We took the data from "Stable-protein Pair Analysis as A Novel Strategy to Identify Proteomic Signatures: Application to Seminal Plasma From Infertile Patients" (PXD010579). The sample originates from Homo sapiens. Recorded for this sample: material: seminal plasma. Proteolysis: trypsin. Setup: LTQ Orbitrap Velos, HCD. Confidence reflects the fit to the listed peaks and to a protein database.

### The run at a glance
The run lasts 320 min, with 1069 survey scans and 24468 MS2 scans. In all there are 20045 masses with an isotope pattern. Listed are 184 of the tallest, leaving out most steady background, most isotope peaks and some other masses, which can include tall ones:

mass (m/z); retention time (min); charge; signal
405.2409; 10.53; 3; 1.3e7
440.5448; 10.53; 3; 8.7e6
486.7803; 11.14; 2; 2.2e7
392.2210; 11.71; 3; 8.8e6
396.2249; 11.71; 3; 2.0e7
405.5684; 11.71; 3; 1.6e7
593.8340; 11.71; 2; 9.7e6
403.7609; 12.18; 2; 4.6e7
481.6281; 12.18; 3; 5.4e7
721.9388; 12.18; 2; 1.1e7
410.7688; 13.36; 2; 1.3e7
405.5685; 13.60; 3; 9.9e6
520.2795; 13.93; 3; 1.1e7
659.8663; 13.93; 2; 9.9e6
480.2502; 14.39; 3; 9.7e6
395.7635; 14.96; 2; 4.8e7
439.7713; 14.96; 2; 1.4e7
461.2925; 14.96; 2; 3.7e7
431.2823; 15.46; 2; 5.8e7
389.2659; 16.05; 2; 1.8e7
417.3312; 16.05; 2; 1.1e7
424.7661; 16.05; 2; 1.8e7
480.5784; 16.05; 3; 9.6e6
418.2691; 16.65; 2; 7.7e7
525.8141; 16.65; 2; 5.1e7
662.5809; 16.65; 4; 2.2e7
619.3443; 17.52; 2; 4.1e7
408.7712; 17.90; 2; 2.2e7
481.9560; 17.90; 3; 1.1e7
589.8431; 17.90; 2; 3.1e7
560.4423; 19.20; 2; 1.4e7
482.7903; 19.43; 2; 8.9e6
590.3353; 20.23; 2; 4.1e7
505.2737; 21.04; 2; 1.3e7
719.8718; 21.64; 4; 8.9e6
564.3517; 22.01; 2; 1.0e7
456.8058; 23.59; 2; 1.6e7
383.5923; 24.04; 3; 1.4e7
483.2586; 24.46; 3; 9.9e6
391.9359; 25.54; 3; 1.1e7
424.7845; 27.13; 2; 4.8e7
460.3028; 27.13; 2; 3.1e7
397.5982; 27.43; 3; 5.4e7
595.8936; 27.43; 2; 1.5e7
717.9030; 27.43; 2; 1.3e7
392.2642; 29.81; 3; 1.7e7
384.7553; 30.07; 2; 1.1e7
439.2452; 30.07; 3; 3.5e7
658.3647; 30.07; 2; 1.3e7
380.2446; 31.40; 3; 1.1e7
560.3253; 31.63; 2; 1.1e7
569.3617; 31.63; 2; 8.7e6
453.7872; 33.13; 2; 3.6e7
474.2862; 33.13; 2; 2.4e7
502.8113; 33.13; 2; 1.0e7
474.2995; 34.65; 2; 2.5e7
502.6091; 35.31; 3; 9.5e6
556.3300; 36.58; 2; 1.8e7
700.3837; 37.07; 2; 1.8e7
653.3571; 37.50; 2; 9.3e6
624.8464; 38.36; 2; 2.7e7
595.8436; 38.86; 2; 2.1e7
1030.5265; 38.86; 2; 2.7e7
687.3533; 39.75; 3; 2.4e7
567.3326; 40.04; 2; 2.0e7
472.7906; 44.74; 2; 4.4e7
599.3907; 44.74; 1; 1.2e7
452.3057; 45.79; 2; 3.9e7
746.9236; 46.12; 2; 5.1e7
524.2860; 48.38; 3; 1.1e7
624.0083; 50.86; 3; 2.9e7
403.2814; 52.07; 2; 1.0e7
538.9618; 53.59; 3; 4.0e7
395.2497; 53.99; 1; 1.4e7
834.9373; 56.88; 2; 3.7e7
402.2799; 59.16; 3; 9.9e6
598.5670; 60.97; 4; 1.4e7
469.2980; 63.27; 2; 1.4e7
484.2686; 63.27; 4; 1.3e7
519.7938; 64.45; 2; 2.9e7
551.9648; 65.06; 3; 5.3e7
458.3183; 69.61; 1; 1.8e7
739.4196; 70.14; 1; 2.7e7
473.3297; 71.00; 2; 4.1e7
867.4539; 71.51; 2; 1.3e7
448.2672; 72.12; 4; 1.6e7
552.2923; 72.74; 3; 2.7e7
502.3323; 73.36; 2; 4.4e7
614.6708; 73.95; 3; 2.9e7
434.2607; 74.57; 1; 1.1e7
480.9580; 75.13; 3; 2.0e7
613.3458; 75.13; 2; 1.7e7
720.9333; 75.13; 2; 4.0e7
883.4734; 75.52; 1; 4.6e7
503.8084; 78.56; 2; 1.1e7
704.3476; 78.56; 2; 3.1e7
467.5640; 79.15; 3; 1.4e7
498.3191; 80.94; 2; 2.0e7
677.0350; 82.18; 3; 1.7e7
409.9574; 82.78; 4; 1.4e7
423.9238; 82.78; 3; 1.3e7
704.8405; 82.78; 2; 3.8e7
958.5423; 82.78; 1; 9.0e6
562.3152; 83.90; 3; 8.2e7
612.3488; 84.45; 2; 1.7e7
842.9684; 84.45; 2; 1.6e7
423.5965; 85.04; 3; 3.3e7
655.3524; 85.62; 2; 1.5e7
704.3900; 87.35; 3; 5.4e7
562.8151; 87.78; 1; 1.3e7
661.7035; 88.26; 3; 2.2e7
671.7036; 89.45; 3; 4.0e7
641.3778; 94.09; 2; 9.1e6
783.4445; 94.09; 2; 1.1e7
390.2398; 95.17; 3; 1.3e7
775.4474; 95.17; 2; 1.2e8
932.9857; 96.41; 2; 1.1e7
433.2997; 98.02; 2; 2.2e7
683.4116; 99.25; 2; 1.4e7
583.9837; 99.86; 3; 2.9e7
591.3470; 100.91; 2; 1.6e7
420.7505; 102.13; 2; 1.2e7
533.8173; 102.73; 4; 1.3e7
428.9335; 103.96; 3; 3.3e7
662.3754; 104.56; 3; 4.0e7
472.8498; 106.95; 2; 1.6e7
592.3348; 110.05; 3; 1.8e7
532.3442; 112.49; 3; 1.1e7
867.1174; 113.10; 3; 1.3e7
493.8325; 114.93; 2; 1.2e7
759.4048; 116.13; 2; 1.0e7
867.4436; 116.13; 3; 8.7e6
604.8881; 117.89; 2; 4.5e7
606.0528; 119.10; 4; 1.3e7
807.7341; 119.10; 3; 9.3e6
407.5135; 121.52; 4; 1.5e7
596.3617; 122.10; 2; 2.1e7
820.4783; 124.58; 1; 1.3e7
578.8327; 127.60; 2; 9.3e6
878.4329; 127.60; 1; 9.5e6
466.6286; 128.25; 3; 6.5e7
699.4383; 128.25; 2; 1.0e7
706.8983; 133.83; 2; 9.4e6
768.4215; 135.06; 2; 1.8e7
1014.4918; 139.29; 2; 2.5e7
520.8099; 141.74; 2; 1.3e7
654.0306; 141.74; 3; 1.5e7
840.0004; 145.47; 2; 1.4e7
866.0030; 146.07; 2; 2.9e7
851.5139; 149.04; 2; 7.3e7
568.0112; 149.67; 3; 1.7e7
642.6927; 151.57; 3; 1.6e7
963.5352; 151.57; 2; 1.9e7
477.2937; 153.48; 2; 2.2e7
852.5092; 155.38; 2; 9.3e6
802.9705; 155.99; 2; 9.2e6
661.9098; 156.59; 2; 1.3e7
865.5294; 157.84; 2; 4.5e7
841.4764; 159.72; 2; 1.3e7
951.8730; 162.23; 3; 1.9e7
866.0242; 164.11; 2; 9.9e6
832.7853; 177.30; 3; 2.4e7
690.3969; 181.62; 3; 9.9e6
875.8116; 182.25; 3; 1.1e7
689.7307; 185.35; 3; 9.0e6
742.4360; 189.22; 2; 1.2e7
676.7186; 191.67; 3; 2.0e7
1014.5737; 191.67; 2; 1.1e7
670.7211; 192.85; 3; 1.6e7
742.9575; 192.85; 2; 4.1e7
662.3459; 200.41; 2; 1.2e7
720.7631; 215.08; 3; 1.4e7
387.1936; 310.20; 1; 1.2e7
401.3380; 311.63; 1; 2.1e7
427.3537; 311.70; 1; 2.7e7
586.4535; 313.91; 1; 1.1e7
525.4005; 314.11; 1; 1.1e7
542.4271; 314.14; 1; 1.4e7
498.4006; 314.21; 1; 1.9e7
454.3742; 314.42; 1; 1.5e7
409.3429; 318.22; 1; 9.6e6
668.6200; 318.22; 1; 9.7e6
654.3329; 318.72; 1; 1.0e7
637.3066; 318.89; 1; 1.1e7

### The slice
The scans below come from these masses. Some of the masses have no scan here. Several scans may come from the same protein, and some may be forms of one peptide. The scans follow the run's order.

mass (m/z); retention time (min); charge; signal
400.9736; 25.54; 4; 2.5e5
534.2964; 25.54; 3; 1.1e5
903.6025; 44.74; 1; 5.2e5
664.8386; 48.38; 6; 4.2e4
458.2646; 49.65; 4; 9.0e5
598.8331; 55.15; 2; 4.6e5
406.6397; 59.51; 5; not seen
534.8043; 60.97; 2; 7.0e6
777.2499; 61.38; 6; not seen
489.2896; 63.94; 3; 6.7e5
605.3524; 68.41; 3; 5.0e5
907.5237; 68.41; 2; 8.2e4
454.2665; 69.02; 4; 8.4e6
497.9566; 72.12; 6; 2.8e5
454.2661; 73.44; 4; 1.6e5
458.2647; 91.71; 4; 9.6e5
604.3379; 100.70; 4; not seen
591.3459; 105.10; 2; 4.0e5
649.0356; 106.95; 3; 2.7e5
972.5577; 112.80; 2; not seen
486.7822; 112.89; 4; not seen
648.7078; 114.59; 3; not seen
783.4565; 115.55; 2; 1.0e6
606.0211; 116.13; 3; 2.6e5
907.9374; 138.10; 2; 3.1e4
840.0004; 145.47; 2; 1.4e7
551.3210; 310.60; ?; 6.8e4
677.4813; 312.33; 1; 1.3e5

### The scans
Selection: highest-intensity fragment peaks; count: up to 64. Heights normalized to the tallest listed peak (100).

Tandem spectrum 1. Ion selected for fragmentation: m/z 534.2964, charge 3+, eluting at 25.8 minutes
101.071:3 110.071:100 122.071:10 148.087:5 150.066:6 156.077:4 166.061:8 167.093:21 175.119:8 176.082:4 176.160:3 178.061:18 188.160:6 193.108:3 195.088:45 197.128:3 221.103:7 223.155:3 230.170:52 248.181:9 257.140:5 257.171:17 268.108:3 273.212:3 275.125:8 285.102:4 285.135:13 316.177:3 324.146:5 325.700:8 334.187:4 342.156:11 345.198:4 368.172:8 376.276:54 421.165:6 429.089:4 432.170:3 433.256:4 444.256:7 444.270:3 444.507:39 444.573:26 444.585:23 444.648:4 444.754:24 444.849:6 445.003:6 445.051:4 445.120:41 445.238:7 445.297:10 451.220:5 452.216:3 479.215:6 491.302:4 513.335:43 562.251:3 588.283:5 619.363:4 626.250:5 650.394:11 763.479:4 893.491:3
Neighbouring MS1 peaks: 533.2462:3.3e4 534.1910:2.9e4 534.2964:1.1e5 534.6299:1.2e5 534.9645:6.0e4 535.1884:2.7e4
Annotated peaks: 376.276 y_1, 513.335 y_2, 257.171 y_2(2+), 650.394 y_3, 325.700 y_3(2+), 763.479 y_4, 195.088 b_2, 342.156 b_3, 479.215 b_4, 626.250 b_5, 324.146 b_3-H2O, 562.251 b_5-CH4SO, 167.093 a_2, 451.220 a_4, 257.140 internal HF-CO, 275.125 internal HH, 285.102 internal HM[Oxidation], 285.135 internal HF, 432.170 internal FHM[Oxidation], 110.071 immonium H, 230.170 tag ion
Best candidate: GHFHM[Oxidation]IVIHHK[TMT6plex], near certain
Protein: Semenogelin-2 (SEMG2, Q02383)

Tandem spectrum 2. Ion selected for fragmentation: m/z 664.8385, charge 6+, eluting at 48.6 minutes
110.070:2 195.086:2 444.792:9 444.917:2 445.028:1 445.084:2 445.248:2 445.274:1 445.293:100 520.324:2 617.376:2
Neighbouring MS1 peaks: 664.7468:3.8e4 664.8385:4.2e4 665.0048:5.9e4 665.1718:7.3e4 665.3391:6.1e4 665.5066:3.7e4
Annotated peaks: 520.324 y_3, 617.376 y_4, 195.086 b_2, 110.070 immonium H
Best candidate: GHFHMIVIHHK[TMT6plex]GGQAHHGTQNPSQDQGNSPSGK[TMT6plex], toss-up
Protein: Semenogelin-2 (SEMG2, Q02383), if the peptide is right

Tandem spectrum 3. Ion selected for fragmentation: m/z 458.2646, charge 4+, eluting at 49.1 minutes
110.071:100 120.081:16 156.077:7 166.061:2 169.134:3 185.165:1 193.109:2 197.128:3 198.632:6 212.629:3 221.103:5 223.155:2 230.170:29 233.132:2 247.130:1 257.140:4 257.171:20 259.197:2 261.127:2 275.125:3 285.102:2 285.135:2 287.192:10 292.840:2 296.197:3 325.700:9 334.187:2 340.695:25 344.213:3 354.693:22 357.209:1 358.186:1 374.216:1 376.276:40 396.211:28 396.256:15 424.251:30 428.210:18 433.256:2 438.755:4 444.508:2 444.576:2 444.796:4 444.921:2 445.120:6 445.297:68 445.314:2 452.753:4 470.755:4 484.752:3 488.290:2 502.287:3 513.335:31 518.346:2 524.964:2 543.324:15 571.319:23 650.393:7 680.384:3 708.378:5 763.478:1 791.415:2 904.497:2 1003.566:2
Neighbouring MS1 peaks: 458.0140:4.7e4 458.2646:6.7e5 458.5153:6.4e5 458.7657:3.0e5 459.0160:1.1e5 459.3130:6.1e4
Against scan 1, this peptide measures about 229.16 Da heavier. The peaks in common include that scan's y_1, y_2, y_2(2+), y_3, y_3(2+) and y_4. Shifted by that mass: that scan's b_2 to 424.251, b_3 to 571.319, b_4 to 708.378.
Annotated peaks: 376.276 y_1, 513.335 y_2, 257.171 y_2(2+), 650.393 y_3, 325.700 y_3(2+), 763.478 y_4, 287.192 b_1, 424.251 b_2, 212.629 b_2(2+), 571.319 b_3, 708.378 b_4, 354.693 b_4(2+), 428.210 b_5(2+), 484.752 b_6(2+), 791.415 b_5-CH4SO, 904.497 b_6-CH4SO, 1003.566 b_7-CH4SO, 259.197 a_1, 396.256 a_2, 543.324 a_3, 680.384 a_4, 233.132 internal M[Oxidation]I-CO, 247.130 internal HH-CO, 257.140 internal HF-CO, 261.127 internal M[Oxidation]I, 275.125 internal HH, 285.102 internal HM[Oxidation], 285.135 internal HF, 110.071 immonium H, 120.081 immonium F, 230.170 tag ion
Best candidate: [TMT6plex]-GHFHM[Oxidation]IVIHHK[TMT6plex], near certain
Protein: Semenogelin-2 (SEMG2, Q02383)

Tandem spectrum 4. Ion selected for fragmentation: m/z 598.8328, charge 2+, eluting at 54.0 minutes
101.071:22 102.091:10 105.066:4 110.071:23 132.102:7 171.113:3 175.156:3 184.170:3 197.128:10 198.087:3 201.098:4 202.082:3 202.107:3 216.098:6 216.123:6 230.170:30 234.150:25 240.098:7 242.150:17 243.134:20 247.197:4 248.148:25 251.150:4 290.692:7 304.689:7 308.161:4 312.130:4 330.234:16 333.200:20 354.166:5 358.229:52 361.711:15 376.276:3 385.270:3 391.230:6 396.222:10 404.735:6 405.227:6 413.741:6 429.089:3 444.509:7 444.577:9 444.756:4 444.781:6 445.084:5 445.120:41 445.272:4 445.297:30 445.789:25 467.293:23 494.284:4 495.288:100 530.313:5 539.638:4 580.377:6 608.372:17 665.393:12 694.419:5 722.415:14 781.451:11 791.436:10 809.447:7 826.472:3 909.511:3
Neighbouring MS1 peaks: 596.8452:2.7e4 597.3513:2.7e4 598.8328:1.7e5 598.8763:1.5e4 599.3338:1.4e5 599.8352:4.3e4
Annotated peaks: 132.102 y_1, 358.229 b_1, 495.288 b_2, 608.372 b_3, 665.393 b_4, 333.200 b_4(2+), 722.415 b_5, 361.711 b_5(2+), 809.447 b_6, 405.227 b_6(2+), 242.150 y_2-H2O, 243.134 y_2-NH3, 791.436 b_6-H2O, 396.222 b_6-H2O(2+), 330.234 a_1, 467.293 a_2, 580.377 a_3, 694.419 a_5, 781.451 a_6, 171.113 internal LG, 198.087 internal SQ-H2O, 202.082 internal GGS, 216.098 internal SQ, 251.150 internal HL, 101.071 immonium Q, 110.071 immonium H, 230.170 tag ion
Best candidate: [TMT6plex]-QHLGGSQQL, near certain
Protein: Semenogelin-2 (SEMG2, Q02383)

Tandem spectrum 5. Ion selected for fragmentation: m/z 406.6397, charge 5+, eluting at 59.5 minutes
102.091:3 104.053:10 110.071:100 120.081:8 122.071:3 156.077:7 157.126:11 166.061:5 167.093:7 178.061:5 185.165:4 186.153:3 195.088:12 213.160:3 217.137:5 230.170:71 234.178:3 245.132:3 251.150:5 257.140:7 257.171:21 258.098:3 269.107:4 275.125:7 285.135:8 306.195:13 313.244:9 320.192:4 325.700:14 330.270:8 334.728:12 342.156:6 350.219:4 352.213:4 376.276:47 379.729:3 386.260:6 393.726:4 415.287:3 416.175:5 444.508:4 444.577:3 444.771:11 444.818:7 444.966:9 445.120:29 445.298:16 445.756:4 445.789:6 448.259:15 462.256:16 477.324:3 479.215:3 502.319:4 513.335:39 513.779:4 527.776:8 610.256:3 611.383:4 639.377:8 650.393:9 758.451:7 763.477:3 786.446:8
Compared with scan 3, this peptide measures about 199.13 Da heavier. Recurring here: scan 3's y_1, y_2, y_2(2+), y_3, y_3(2+) and y_4. Shifted by that mass, divided by the ion's charge: scan 3's b_5(2+) to 527.776 (b_7(2+) here).
Annotated peaks: 376.276 y_1, 513.335 y_2, 257.171 y_2(2+), 650.393 y_3, 325.700 y_3(2+), 763.477 y_4, 445.298 b_2, 502.319 b_3, 639.377 b_4, 320.192 b_4(2+), 786.446 b_5, 393.726 b_5(2+), 462.256 b_6(2+), 527.776 b_7(2+), 611.383 a_4, 758.451 a_5, 167.093 internal GH-CO, 185.165 internal IV-CO, 195.088 internal GH, 213.160 internal IV, 217.137 internal MI-CO, 245.132 internal MI, 251.150 internal IH, 257.140 internal HF-CO, 269.107 internal HM, 275.125 internal HH, 285.135 internal HF, 342.156 internal GHF, 350.219 internal VIH, 415.287 internal K[TMT6plex]G, 416.175 internal FHM, 479.215 internal GHFH, 104.053 immonium M, 110.071 immonium H, 120.081 immonium F, 230.170 tag ion
Best candidate: SK[TMT6plex]GHFHMIVIHHK[TMT6plex], near certain
Protein: Semenogelin-2 (SEMG2, Q02383)

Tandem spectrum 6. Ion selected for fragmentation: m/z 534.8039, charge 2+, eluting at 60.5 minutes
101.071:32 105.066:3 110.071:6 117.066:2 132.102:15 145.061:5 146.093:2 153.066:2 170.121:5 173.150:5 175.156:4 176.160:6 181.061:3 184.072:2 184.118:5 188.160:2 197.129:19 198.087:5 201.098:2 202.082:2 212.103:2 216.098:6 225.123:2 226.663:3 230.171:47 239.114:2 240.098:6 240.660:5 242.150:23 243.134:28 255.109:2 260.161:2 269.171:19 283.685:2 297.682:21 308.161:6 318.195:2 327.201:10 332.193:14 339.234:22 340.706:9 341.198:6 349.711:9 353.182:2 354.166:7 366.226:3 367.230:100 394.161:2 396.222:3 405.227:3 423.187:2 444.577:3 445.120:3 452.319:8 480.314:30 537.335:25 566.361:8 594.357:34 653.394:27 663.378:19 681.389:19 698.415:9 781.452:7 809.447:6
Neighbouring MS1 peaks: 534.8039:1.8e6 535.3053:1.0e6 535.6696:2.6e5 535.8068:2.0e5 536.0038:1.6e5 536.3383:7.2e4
Against scan 4, this peptide measures about 128.06 Da lighter. Recurring here: that scan's y_1. Moved by the same mass, divided by the ion's charge: that scan's b_2 to 367.230 (b_1 here), b_3 to 480.314 (b_2 here), b_4 to 537.335 (b_3 here), b_5 to 594.357 (b_4 here), b_5(2+) to 297.682 (b_4(2+) here).
Annotated peaks: 132.102 y_1, 260.161 y_2, 367.230 b_1, 480.314 b_2, 537.335 b_3, 594.357 b_4, 297.682 b_4(2+), 681.389 b_5, 341.198 b_5(2+), 809.447 b_6, 405.227 b_6(2+), 242.150 y_2-H2O, 243.134 y_2-NH3, 663.378 b_5-H2O, 332.193 b_5-H2O(2+), 396.222 b_6-H2O(2+), 339.234 a_1, 452.319 a_2, 566.361 a_4, 653.394 a_5, 781.452 a_6, 117.066 internal GS-CO, 145.061 internal GS, 184.072 internal GGS-H2O, 198.087 internal SQ-H2O, 202.082 internal GGS, 216.098 internal SQ, 101.071 immonium Q, 110.071 immonium H, 230.171 tag ion
Best candidate: [TMT6plex]-HLGGSQQL, near certain
Protein: Semenogelin-2 (SEMG2, Q02383) (or a close relative)

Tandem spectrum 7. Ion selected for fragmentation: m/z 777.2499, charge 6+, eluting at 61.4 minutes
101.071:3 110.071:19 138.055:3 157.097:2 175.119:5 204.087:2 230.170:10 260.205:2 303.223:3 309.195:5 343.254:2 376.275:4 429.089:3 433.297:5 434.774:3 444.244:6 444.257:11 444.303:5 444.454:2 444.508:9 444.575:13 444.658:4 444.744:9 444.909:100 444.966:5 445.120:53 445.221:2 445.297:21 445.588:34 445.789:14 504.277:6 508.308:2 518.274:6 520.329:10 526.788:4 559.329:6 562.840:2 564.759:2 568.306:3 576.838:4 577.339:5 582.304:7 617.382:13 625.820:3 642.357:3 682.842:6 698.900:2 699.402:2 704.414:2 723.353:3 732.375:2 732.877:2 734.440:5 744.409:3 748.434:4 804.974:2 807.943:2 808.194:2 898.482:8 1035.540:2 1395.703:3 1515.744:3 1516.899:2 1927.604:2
Annotated peaks: 376.275 y_1, 433.297 y_2, 520.329 y_3, 617.382 y_4, 309.195 y_4(2+), 704.414 y_5, 434.774 b_4(2+), 508.308 b_5(2+), 576.838 b_6(2+), 642.357 b_7(2+), 698.900 b_8(2+), 748.434 b_9(2+), 804.974 b_10(2+), 101.071 immonium Q, 110.071 immonium H, 230.170 tag ion, 577.339 b_6(2+) isotope, 699.402 b_8(2+) isotope
Best candidate: [TMT6plex]-SK[TMT6plex]GHFHMIVIHHK[TMT6plex]GGQAHHGTQNPSQDQGNSPSGK[TMT6plex] isolated at M+1, very likely
Protein: Semenogelin-2 (SEMG2, Q02383)

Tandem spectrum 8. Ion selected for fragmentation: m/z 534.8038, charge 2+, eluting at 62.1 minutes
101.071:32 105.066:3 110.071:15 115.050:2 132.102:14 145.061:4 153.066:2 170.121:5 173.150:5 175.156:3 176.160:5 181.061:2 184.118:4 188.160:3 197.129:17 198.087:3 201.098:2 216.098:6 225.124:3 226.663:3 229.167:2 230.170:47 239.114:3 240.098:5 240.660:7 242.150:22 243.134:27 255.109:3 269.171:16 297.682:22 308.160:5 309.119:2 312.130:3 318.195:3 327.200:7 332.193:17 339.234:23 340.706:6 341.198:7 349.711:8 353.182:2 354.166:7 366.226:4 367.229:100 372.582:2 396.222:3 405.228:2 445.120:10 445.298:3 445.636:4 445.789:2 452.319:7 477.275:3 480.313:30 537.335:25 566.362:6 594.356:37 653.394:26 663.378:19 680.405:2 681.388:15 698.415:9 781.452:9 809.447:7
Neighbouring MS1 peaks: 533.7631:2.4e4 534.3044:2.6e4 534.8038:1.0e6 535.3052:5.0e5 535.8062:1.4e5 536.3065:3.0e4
The same precursor as scan 6, but 2 min later. Recurring here: scan 6's b_3, b_4, b_4(2+), b_5, b_5(2+), b_6, b_6(2+) and y_1.
Annotated peaks: 132.102 y_1, 367.229 b_1, 480.313 b_2, 537.335 b_3, 594.356 b_4, 297.682 b_4(2+), 681.388 b_5, 341.198 b_5(2+), 809.447 b_6, 405.228 b_6(2+), 242.150 y_2-H2O, 243.134 y_2-NH3, 663.378 b_5-H2O, 332.193 b_5-H2O(2+), 396.222 b_6-H2O(2+), 339.234 a_1, 452.319 a_2, 566.362 a_4, 653.394 a_5, 781.452 a_6, 115.050 internal GG, 145.061 internal GS, 198.087 internal SQ-H2O, 216.098 internal SQ, 101.071 immonium Q, 110.071 immonium H, 230.170 tag ion
Best candidate: [TMT6plex]-HLGGSQQL, near certain
Protein: Semenogelin-2 (SEMG2, Q02383) (or a close relative)

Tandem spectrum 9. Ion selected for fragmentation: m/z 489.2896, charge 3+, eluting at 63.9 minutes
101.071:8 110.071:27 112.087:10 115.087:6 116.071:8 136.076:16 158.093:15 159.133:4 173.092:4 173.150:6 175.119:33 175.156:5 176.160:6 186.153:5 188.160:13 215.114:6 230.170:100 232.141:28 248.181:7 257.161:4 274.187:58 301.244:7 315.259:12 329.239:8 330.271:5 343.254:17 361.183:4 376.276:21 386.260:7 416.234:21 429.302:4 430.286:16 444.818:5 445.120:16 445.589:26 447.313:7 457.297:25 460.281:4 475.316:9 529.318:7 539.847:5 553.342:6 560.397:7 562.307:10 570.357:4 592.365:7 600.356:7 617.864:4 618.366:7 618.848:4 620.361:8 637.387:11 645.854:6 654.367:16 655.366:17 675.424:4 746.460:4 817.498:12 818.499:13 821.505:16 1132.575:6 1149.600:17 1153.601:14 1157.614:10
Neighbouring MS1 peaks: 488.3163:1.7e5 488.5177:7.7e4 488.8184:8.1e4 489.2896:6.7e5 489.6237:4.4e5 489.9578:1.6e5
Annotated peaks: 175.119 y_1, 232.141 y_2, 361.183 y_3, 562.307 y_7(2+), 343.254 b_1, 457.297 b_2, 620.361 b_3, 553.342 b_5(2+), 617.864 b_6(2+), 158.093 y_1-NH3, 215.114 y_2-NH3, 315.259 a_1, 429.302 a_2, 592.365 a_3, 101.071 immonium Q, 112.087 immonium R-NH3, 136.076 immonium Y, 230.170 tag ion
Best candidate: [TMT6plex]-LNYK[TMT6plex]QEGR, near certain
Protein: Semenogelin-2 (SEMG2, Q02383)

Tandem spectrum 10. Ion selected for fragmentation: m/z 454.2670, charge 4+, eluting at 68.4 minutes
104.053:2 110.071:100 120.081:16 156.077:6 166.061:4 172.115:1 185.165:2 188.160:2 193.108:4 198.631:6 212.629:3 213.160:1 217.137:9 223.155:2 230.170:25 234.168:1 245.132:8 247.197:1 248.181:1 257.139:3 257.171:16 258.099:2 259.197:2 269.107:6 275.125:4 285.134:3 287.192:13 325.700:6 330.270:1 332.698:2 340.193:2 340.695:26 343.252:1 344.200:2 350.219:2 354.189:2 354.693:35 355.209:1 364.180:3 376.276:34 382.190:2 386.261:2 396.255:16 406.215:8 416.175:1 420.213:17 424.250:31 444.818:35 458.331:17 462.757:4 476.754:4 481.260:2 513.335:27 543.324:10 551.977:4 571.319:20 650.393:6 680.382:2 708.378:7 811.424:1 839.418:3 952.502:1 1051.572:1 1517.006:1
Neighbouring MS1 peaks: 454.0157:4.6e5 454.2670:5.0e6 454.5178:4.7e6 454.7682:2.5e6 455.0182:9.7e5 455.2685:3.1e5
Compared with scan 3, this peptide measures about 15.99 Da lighter. Recurring here: scan 3's b_3, b_4, b_4(2+), y_1, y_2, y_2(2+), y_3 and y_3(2+). Shifted by that mass, divided by the ion's charge: scan 3's b_5(2+) to 420.213, b_6(2+) to 476.754.
Annotated peaks: 376.276 y_1, 513.335 y_2, 257.171 y_2(2+), 650.393 y_3, 325.700 y_3(2+), 287.192 b_1, 424.250 b_2, 212.629 b_2(2+), 571.319 b_3, 708.378 b_4, 354.693 b_4(2+), 839.418 b_5, 420.213 b_5(2+), 952.502 b_6, 476.754 b_6(2+), 1051.572 b_7, 259.197 a_1, 396.255 a_2, 543.324 a_3, 680.382 a_4, 811.424 a_5, 185.165 internal IV-CO, 213.160 internal IV, 217.137 internal MI-CO, 245.132 internal MI, 257.139 internal HF-CO, 269.107 internal HM, 275.125 internal HH, 285.134 internal HF, 344.200 internal MIV, 350.219 internal VIH, 382.190 internal HMI, 416.175 internal FHM, 481.260 internal HMIV, 104.053 immonium M, 110.071 immonium H, 120.081 immonium F, 230.170 tag ion
Best candidate: [TMT6plex]-GHFHMIVIHHK[TMT6plex], near certain
Protein: Semenogelin-2 (SEMG2, Q02383)

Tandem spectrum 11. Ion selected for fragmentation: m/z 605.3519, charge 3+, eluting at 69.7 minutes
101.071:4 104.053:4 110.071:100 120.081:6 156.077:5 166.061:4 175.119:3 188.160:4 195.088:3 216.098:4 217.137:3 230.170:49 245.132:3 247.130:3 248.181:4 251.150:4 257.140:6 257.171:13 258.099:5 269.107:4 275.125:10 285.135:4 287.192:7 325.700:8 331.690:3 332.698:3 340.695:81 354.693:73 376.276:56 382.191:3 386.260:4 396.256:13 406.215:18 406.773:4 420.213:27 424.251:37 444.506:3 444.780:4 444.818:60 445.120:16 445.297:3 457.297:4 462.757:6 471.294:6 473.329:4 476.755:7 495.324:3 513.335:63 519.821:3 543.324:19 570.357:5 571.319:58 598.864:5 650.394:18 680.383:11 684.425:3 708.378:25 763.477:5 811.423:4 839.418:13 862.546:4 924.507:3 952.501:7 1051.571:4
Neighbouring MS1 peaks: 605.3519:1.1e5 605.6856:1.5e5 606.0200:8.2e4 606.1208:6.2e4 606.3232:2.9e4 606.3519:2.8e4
Same neutral mass as scan 10, at another charge. Recurring here: that scan's b_6, b_6(2+), b_7, y_1, y_2, y_2(2+), y_3 and y_3(2+).
Annotated peaks: 376.276 y_1, 513.335 y_2, 257.171 y_2(2+), 650.394 y_3, 325.700 y_3(2+), 763.477 y_4, 862.546 y_5, 287.192 b_1, 424.251 b_2, 571.319 b_3, 708.378 b_4, 354.693 b_4(2+), 839.418 b_5, 420.213 b_5(2+), 952.501 b_6, 476.755 b_6(2+), 1051.571 b_7, 495.324 y_2-H2O, 396.256 a_2, 543.324 a_3, 680.383 a_4, 811.423 a_5, 924.507 a_6, 217.137 internal MI-CO, 245.132 internal MI, 247.130 internal HH-CO, 251.150 internal IH, 257.140 internal HF-CO, 269.107 internal HM, 275.125 internal HH, 285.135 internal HF, 382.191 internal HMI, 104.053 immonium M, 110.071 immonium H, 120.081 immonium F, 230.170 tag ion
Best candidate: [TMT6plex]-GHFHMIVIHHK[TMT6plex], near certain
Protein: Semenogelin-2 (SEMG2, Q02383)

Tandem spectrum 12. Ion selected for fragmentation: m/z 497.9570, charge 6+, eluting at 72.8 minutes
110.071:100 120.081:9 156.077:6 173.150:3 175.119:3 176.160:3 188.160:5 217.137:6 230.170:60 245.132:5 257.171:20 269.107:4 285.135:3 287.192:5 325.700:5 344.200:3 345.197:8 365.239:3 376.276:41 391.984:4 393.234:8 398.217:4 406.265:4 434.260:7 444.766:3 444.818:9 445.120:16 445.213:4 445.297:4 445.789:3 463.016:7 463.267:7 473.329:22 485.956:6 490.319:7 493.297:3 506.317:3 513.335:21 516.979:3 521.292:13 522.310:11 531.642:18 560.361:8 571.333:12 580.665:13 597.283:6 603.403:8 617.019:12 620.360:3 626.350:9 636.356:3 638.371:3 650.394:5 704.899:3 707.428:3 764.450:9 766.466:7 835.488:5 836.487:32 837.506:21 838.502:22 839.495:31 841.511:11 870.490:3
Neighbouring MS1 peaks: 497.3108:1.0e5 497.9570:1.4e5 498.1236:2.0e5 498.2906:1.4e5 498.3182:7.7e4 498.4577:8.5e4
Relative to scan 5, this peptide measures about 953.54 Da heavier. The peaks in common include that scan's y_1, y_2, y_2(2+), y_3 and y_3(2+). Shifted by that mass, divided by the ion's charge: that scan's b_5(2+) to 870.490 (b_9(2+) here).
Annotated peaks: 376.276 y_1, 513.335 y_2, 257.171 y_2(2+), 650.394 y_3, 325.700 y_3(2+), 345.197 b_1, 597.283 b_3, 521.292 b_5(2+), 485.956 b_7(3+), 531.642 b_8(3+), 870.490 b_9(2+), 580.665 b_9(3+), 626.350 b_10(3+), 344.200 internal MIV, 110.071 immonium H, 120.081 immonium F, 230.170 tag ion
Best candidate: [TMT6plex]-DHDK[TMT6plex]SK[TMT6plex]GHFHMIVIHHK[TMT6plex], near certain
Protein: Semenogelin-2 (SEMG2, Q02383)

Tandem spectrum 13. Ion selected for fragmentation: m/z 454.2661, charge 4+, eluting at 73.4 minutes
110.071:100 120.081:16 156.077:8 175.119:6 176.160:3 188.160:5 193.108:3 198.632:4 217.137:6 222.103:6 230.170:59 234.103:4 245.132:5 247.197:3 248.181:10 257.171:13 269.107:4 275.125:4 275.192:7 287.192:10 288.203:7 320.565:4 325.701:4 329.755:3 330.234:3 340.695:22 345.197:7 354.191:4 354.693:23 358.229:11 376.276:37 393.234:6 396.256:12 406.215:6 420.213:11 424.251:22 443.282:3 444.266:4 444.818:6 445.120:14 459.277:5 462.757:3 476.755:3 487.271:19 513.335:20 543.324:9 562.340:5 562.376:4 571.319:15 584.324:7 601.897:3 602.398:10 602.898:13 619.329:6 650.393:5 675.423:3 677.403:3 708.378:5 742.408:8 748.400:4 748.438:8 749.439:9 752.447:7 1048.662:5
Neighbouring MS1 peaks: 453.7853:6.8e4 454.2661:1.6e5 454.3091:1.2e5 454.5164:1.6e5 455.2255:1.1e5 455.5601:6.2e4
The same neutral mass as scan 11, at another charge, but 4 min later. Shared peaks include that scan's b_4(2+), b_5(2+), b_6(2+), y_1, y_2, y_2(2+), y_3 and y_3(2+).
Annotated peaks: 376.276 y_1, 513.335 y_2, 257.171 y_2(2+), 650.393 y_3, 325.701 y_3(2+), 287.192 b_1, 424.251 b_2, 571.319 b_3, 708.378 b_4, 354.693 b_4(2+), 420.213 b_5(2+), 476.755 b_6(2+), 396.256 a_2, 543.324 a_3, 217.137 internal MI-CO, 245.132 internal MI, 269.107 internal HM, 275.125 internal HH, 110.071 immonium H, 120.081 immonium F, 230.170 tag ion
Best candidate: [TMT6plex]-GHFHMIVIHHK[TMT6plex], near certain
Protein: Semenogelin-2 (SEMG2, Q02383)

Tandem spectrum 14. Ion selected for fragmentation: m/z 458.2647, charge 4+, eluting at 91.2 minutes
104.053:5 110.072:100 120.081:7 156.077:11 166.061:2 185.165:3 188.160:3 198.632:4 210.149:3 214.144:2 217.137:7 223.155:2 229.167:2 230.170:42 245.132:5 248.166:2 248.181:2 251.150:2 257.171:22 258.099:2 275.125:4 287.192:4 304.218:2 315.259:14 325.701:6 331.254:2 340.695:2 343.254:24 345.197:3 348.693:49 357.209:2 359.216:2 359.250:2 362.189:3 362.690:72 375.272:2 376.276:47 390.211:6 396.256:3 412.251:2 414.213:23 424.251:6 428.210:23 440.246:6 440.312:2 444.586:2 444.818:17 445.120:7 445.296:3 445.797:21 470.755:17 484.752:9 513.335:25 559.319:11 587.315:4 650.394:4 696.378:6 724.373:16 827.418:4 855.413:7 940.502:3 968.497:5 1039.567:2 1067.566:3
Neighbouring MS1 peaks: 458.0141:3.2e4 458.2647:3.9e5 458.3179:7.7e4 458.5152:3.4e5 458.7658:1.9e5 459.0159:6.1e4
The same precursor as scan 3, but 42 min later. A modification may sit on another residue here, which would move the fragments between the two sites. Shared peaks include that scan's b_1, b_5(2+), b_6(2+), y_1, y_2, y_2(2+), y_3 and y_3(2+).
Annotated peaks: 376.276 y_1, 513.335 y_2, 257.171 y_2(2+), 650.394 y_3, 325.701 y_3(2+), 287.192 b_1, 440.246 b_2, 587.315 b_3, 724.373 b_4, 362.690 b_4(2+), 855.413 b_5, 428.210 b_5(2+), 968.497 b_6, 484.752 b_6(2+), 1067.566 b_7, 359.250 y_1-NH3, 412.251 a_2, 559.319 a_3, 696.378 a_4, 827.418 a_5, 940.502 a_6, 1039.567 a_7, 217.137 internal MI-CO, 223.155 internal IH-CO, 245.132 internal MI, 251.150 internal IH, 275.125 internal HH, 104.053 immonium M, 110.072 immonium H, 120.081 immonium F, 230.170 tag ion
Best candidate: [TMT6plex]-GH[Oxidation]FHMIVIHHK[TMT6plex], very likely; alternatively [TMT6plex]-GHFH[Oxidation]MIVIHHK[TMT6plex], long shot
Too few site-determining ions to place the modification firmly.
Protein: Semenogelin-2 (SEMG2, Q02383)

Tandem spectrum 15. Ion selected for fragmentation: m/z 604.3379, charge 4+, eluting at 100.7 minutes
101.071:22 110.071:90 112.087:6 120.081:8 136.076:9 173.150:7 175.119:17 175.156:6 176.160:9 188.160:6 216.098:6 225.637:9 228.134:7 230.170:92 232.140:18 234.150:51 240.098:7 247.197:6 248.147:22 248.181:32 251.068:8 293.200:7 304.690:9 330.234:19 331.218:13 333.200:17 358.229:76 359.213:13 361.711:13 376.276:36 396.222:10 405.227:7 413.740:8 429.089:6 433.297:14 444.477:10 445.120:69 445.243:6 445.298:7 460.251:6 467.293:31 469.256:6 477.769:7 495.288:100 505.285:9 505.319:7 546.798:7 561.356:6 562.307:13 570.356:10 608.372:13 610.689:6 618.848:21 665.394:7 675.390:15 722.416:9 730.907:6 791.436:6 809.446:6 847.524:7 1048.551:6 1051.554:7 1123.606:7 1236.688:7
Against scan 9, the neutral mass is about 948.48 Da heavier. Shared peaks include scan 9's y_1, y_2 and y_7(2+).
Annotated peaks: 175.119 y_1, 232.140 y_2, 505.285 y_6(2+), 1123.606 y_7, 562.307 y_7(2+), 1236.688 y_8, 618.848 y_8(2+), 675.390 y_9(2+), 358.229 b_1, 495.288 b_2, 248.147 b_2(2+), 608.372 b_3, 304.690 b_3(2+), 665.394 b_4, 333.200 b_4(2+), 722.416 b_5, 361.711 b_5(2+), 809.446 b_6, 405.227 b_6(2+), 469.256 b_7(2+), 730.907 y_10-NH3(2+), 791.436 b_6-H2O, 396.222 b_6-H2O(2+), 460.251 b_7-H2O(2+), 330.234 a_1, 467.293 a_2, 216.098 internal SQ, 228.134 internal LN, 101.071 immonium Q, 110.071 immonium H, 112.087 immonium R-NH3, 136.076 immonium Y, 230.170 tag ion
Best candidate: [TMT6plex]-QHLGGSQQLLNYK[TMT6plex]QEGR, near certain
Protein: Semenogelin-2 (SEMG2, Q02383)

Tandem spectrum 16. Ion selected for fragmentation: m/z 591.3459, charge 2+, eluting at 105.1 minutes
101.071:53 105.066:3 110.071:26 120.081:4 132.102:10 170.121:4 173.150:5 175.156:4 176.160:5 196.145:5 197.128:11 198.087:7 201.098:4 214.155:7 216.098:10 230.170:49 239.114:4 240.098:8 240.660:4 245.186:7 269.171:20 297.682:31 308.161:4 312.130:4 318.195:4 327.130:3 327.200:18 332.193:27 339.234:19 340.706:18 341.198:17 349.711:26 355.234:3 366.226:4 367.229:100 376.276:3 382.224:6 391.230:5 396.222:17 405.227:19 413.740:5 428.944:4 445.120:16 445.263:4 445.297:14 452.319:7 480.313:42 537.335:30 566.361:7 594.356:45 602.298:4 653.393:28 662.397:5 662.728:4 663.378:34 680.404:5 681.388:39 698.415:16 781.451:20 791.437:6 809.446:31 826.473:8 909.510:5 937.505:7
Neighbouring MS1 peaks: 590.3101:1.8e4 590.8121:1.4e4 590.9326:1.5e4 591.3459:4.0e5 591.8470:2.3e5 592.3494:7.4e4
Compared with scan 6, the neutral mass is about 113.08 Da heavier. The peaks in common include that scan's b_3, b_4, b_4(2+), b_5, b_5(2+), b_6, b_6(2+) and y_1.
Annotated peaks: 132.102 y_1, 245.186 y_2, 367.229 b_1, 480.313 b_2, 537.335 b_3, 594.356 b_4, 297.682 b_4(2+), 681.388 b_5, 341.198 b_5(2+), 809.446 b_6, 405.227 b_6(2+), 937.505 b_7, 355.234 y_3-H2O, 663.378 b_5-H2O, 332.193 b_5-H2O(2+), 791.437 b_6-H2O, 396.222 b_6-H2O(2+), 339.234 a_1, 452.319 a_2, 566.361 a_4, 653.393 a_5, 781.451 a_6, 909.510 a_7, 198.087 internal SQ-H2O, 216.098 internal SQ, 101.071 immonium Q, 110.071 immonium H, 230.170 tag ion
Best candidate: [TMT6plex]-HLGGSQQLL, near certain
Protein: Semenogelin-2 (SEMG2, Q02383) (or a close relative)

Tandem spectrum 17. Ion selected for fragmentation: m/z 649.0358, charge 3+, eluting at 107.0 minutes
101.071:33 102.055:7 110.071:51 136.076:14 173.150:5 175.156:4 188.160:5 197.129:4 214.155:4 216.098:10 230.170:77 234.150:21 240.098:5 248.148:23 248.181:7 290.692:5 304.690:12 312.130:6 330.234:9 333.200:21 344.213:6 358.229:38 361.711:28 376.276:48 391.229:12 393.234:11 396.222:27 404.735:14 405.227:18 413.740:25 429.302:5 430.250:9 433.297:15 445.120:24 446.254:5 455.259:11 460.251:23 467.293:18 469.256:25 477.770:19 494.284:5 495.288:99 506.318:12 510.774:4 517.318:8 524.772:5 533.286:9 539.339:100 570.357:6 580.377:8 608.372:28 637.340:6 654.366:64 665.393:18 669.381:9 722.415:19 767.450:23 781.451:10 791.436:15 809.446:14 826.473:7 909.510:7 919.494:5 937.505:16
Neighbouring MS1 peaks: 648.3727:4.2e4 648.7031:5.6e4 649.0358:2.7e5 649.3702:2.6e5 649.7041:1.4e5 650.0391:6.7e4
Compared with scan 15, this peptide measures about 469.24 Da lighter. Recurring here: scan 15's b_3(2+), b_4, b_4(2+), b_5, b_5(2+), b_6, b_6(2+) and b_7(2+). Moved by the same mass: that scan's y_7 to 654.366 (y_3 here), y_8 to 767.450 (y_4 here).
Annotated peaks: 376.276 y_1, 539.339 y_2, 654.366 y_3, 767.450 y_4, 358.229 b_1, 495.288 b_2, 248.148 b_2(2+), 608.372 b_3, 304.690 b_3(2+), 665.393 b_4, 333.200 b_4(2+), 722.415 b_5, 361.711 b_5(2+), 809.446 b_6, 405.227 b_6(2+), 937.505 b_7, 469.256 b_7(2+), 533.286 b_8(2+), 637.340 y_3-NH3, 791.436 b_6-H2O, 396.222 b_6-H2O(2+), 919.494 b_7-H2O, 460.251 b_7-H2O(2+), 524.772 b_8-NH3(2+), 330.234 a_1, 467.293 a_2, 580.377 a_3, 781.451 a_6, 909.510 a_7, 216.098 internal SQ, 101.071 immonium Q, 110.071 immonium H, 136.076 immonium Y, 230.170 tag ion
Best candidate: [TMT6plex]-QHLGGSQQLLN[Deamidated]YK[TMT6plex], near certain
Protein: Semenogelin-2 (SEMG2, Q02383)

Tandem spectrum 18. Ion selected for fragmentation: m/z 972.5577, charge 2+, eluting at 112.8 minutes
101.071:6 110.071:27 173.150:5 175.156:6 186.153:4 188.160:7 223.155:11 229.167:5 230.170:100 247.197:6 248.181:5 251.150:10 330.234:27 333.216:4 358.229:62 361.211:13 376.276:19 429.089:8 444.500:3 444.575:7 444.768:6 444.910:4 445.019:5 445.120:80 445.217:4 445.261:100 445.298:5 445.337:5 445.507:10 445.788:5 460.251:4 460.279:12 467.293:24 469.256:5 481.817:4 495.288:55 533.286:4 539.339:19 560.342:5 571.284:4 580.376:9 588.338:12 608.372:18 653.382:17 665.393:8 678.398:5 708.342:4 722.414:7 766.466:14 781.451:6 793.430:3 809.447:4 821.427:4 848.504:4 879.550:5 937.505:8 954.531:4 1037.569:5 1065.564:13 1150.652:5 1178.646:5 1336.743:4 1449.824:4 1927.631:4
Against scan 17, the neutral mass is about 0.98 Da lighter. The peaks in common include that scan's b_4, b_5, b_6, b_7, b_7(2+), b_8(2+), y_1 and y_2. Shifted by that mass: that scan's y_3 to 653.382, y_4 to 766.466.
Annotated peaks: 376.276 y_1, 539.339 y_2, 653.382 y_3, 766.466 y_4, 879.550 y_5, 1336.743 y_10, 1449.824 y_11, 358.229 b_1, 495.288 b_2, 608.372 b_3, 665.393 b_4, 722.414 b_5, 809.447 b_6, 937.505 b_7, 469.256 b_7(2+), 1065.564 b_8, 533.286 b_8(2+), 1178.646 b_9, 460.251 b_7-H2O(2+), 330.234 a_1, 467.293 a_2, 580.376 a_3, 781.451 a_6, 1037.569 a_8, 1150.652 a_9, 223.155 internal HL-CO, 251.150 internal HL, 101.071 immonium Q, 110.071 immonium H, 230.170 tag ion
Best candidate: [TMT6plex]-QHLGGSQQLLNYK[TMT6plex], near certain
Protein: Semenogelin-2 (SEMG2, Q02383)

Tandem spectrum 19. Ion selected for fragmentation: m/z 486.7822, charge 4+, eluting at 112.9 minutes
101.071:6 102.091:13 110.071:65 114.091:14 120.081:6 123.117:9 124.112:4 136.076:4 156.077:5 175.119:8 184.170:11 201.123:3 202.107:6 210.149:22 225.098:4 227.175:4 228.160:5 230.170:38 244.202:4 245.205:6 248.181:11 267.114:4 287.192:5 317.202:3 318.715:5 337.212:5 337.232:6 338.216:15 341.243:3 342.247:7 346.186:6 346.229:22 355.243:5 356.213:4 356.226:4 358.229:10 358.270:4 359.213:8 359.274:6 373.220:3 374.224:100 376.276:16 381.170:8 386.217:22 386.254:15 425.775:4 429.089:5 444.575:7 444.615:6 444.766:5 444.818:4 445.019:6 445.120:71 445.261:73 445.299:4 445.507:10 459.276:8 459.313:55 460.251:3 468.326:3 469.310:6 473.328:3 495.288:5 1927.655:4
Annotated peaks: none made
Best candidate: no confident match

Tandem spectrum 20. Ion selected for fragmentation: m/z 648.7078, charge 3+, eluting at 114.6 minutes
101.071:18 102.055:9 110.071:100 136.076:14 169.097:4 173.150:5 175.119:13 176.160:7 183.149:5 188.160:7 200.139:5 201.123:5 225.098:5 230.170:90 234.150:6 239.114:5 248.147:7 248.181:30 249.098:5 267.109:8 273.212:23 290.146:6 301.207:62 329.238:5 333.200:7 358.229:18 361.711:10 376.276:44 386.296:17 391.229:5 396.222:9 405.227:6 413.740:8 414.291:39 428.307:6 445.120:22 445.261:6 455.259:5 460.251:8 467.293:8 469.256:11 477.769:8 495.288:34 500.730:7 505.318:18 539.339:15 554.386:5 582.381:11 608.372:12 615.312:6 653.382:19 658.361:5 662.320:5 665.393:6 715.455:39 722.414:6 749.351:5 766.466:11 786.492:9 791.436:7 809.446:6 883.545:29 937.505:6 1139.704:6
The same neutral mass as scan 18, in a different charge state, but 2 min later. Shared peaks include scan 18's b_5, b_6, b_7, b_7(2+), y_1, y_2, y_3 and y_4.
Annotated peaks: 376.276 y_1, 539.339 y_2, 653.382 y_3, 766.466 y_4, 358.229 b_1, 495.288 b_2, 248.147 b_2(2+), 608.372 b_3, 665.393 b_4, 333.200 b_4(2+), 722.414 b_5, 361.711 b_5(2+), 809.446 b_6, 405.227 b_6(2+), 937.505 b_7, 469.256 b_7(2+), 791.436 b_6-H2O, 396.222 b_6-H2O(2+), 460.251 b_7-H2O(2+), 467.293 a_2, 101.071 immonium Q, 110.071 immonium H, 136.076 immonium Y, 230.170 tag ion
Best candidate: [TMT6plex]-QHLGGSQQLLNYK[TMT6plex], near certain
Protein: Semenogelin-2 (SEMG2, Q02383)

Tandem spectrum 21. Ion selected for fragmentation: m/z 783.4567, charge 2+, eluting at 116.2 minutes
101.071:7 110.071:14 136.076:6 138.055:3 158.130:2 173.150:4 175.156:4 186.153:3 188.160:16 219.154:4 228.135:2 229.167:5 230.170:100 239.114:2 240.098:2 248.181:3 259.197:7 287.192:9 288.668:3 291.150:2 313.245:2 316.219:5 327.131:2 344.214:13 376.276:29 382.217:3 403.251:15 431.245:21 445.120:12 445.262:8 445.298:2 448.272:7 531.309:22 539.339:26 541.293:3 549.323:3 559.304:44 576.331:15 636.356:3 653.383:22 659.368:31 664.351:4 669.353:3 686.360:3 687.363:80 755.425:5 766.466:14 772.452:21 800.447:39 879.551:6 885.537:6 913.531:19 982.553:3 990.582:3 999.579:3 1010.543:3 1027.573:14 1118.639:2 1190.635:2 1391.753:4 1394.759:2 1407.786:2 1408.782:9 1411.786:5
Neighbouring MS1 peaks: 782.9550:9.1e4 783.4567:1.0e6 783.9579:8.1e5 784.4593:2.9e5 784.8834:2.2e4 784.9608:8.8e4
Relative to scan 18, the neutral mass is about 378.20 Da lighter. Shared peaks include scan 18's y_1, y_2, y_3, y_4 and y_5. Shifted by that mass: scan 18's b_4 to 287.192 (b_1 here), b_5 to 344.214 (b_2 here), b_6 to 431.245 (b_3 here), b_7 to 559.304 (b_4 here), b_8 to 687.363 (b_5 here).
Annotated peaks: 376.276 y_1, 539.339 y_2, 653.383 y_3, 766.466 y_4, 879.551 y_5, 287.192 b_1, 344.214 b_2, 431.245 b_3, 559.304 b_4, 687.363 b_5, 800.447 b_6, 913.531 b_7, 1027.573 b_8, 1190.635 b_9, 636.356 y_3-NH3, 990.582 y_6-NH3, 1118.639 y_7-NH3, 541.293 b_4-H2O, 669.353 b_5-H2O, 1010.543 b_8-NH3, 259.197 a_1, 316.219 a_2, 403.251 a_3, 531.309 a_4, 659.368 a_5, 772.452 a_6, 885.537 a_7, 999.579 a_8, 228.135 internal LN, 101.071 immonium Q, 136.076 immonium Y, 230.170 tag ion
Best candidate: [TMT6plex]-GGSQQLLNYK[TMT6plex], near certain
Protein: Semenogelin-2 (SEMG2, Q02383)

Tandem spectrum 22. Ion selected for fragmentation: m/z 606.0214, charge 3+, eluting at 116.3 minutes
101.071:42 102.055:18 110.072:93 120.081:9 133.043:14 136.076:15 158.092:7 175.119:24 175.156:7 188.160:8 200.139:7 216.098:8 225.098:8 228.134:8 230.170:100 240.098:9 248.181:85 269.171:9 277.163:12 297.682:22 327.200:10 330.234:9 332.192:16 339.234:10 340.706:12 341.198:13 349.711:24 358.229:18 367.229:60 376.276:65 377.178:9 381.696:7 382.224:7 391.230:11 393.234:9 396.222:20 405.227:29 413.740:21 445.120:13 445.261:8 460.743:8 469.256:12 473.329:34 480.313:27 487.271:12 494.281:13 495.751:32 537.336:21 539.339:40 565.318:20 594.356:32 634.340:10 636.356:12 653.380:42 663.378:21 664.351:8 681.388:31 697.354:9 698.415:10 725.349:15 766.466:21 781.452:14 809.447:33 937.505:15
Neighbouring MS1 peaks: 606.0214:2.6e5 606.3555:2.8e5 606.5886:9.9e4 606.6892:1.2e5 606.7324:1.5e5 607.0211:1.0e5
Relative to scan 18, this peptide measures about 128.06 Da lighter. The peaks in common include that scan's y_1, y_2, y_3 and y_4. Moved by the same mass: scan 18's b_2 to 367.229 (b_1 here), b_3 to 480.313 (b_2 here), b_4 to 537.336 (b_3 here), b_5 to 594.356 (b_4 here), b_6 to 681.388 (b_5 here).
Annotated peaks: 376.276 y_1, 539.339 y_2, 653.380 y_3, 766.466 y_4, 367.229 b_1, 480.313 b_2, 537.336 b_3, 269.171 b_3(2+), 594.356 b_4, 297.682 b_4(2+), 681.388 b_5, 341.198 b_5(2+), 809.447 b_6, 405.227 b_6(2+), 937.505 b_7, 469.256 b_7(2+), 636.356 y_3-NH3, 663.378 b_5-H2O, 332.192 b_5-H2O(2+), 396.222 b_6-H2O(2+), 460.743 b_7-NH3(2+), 339.234 a_1, 781.452 a_6, 200.139 internal LN-CO, 216.098 internal SQ, 228.134 internal LN, 101.071 immonium Q, 110.072 immonium H, 136.076 immonium Y, 230.170 tag ion
Best candidate: [TMT6plex]-HLGGSQQLLNYK[TMT6plex], near certain
Protein: Semenogelin-2 (SEMG2, Q02383)

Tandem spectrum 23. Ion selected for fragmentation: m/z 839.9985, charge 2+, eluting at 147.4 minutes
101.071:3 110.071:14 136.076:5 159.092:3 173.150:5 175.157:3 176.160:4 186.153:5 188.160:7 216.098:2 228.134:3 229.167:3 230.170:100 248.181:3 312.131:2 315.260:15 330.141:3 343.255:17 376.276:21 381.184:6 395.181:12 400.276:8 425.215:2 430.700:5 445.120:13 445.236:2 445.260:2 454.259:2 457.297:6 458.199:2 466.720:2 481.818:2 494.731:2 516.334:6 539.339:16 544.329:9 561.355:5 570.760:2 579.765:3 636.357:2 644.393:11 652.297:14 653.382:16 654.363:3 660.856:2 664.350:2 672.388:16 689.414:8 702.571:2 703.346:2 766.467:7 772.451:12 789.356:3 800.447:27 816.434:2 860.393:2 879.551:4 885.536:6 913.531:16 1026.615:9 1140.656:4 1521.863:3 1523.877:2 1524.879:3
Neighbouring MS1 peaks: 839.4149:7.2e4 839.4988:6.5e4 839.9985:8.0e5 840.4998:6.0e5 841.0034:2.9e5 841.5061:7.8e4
Compared with scan 21, this peptide measures about 113.08 Da heavier. Recurring here: scan 21's y_1, y_2, y_3, y_4 and y_5. Moved by the same mass: that scan's b_1 to 400.276 (b_2 here), b_2 to 457.297 (b_3 here), b_3 to 544.329 (b_4 here), b_4 to 672.388 (b_5 here), b_5 to 800.447 (b_6 here).
Annotated peaks: 376.276 y_1, 539.339 y_2, 653.382 y_3, 766.467 y_4, 879.551 y_5, 343.255 b_1, 400.276 b_2, 457.297 b_3, 544.329 b_4, 672.388 b_5, 800.447 b_6, 913.531 b_7, 1026.615 b_8, 1140.656 b_9, 636.357 y_3-NH3, 315.260 a_1, 516.334 a_4, 644.393 a_5, 772.451 a_6, 885.536 a_7, 330.141 internal GGSQ, 101.071 immonium Q, 136.076 immonium Y, 230.170 tag ion
Best candidate: [TMT6plex]-LGGSQQLLNYK[TMT6plex], near certain
Protein: Semenogelin-2 (SEMG2, Q02383)

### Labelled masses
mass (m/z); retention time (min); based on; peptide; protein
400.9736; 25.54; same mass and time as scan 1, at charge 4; GHFHM[Oxidation]IVIHHK[TMT6plex]; SEMG2
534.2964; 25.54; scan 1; GHFHM[Oxidation]IVIHHK[TMT6plex]; SEMG2
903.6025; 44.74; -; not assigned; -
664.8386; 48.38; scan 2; GHFHMIVIHHK[TMT6plex]GGQAHHGTQNPSQDQGNSPSGK[TMT6plex] (uncertain); SEMG2, if the peptide is right
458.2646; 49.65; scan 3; [TMT6plex]-GHFHM[Oxidation]IVIHHK[TMT6plex]; SEMG2
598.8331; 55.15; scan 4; [TMT6plex]-QHLGGSQQL; SEMG2
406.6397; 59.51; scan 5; SK[TMT6plex]GHFHMIVIHHK[TMT6plex]; SEMG2
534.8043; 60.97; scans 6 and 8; [TMT6plex]-HLGGSQQL; SEMG2 (or a close relative)
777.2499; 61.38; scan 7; [TMT6plex]-SK[TMT6plex]GHFHMIVIHHK[TMT6plex]GGQAHHGTQNPSQDQGNSPSGK[TMT6plex] isolated at M+1; SEMG2
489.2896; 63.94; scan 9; [TMT6plex]-LNYK[TMT6plex]QEGR; SEMG2
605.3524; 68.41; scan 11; [TMT6plex]-GHFHMIVIHHK[TMT6plex]; SEMG2
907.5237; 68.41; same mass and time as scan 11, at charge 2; [TMT6plex]-GHFHMIVIHHK[TMT6plex]; SEMG2
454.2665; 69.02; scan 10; [TMT6plex]-GHFHMIVIHHK[TMT6plex]; SEMG2
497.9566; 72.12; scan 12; [TMT6plex]-DHDK[TMT6plex]SK[TMT6plex]GHFHMIVIHHK[TMT6plex]; SEMG2
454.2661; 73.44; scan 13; [TMT6plex]-GHFHMIVIHHK[TMT6plex]; SEMG2
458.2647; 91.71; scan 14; [TMT6plex]-GH[Oxidation]FHMIVIHHK[TMT6plex] (site uncertain); SEMG2
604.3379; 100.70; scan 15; [TMT6plex]-QHLGGSQQLLNYK[TMT6plex]QEGR; SEMG2
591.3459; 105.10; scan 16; [TMT6plex]-HLGGSQQLL; SEMG2 (or a close relative)
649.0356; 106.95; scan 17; [TMT6plex]-QHLGGSQQLLN[Deamidated]YK[TMT6plex]; SEMG2
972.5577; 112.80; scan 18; [TMT6plex]-QHLGGSQQLLNYK[TMT6plex]; SEMG2
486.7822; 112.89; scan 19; not assigned; -
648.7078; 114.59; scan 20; [TMT6plex]-QHLGGSQQLLNYK[TMT6plex]; SEMG2
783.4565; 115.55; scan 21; [TMT6plex]-GGSQQLLNYK[TMT6plex]; SEMG2
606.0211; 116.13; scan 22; [TMT6plex]-HLGGSQQLLNYK[TMT6plex]; SEMG2
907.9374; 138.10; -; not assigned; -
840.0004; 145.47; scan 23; [TMT6plex]-LGGSQQLLNYK[TMT6plex]; SEMG2
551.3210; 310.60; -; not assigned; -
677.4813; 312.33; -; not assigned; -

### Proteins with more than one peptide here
- Scans 1, 3, 4, 5, 6, 7, 8, 9, 10, 11, 12, 13, 14, 15, 16, 17, 18, 20, 21, 22 and 23: 13 peptides of Semenogelin-2 (SEMG2, Q02383). These scans cover residues 98-153 of its 582 residues. 2 of the peptides could also come from a close relative. Scan 2 may belong here too.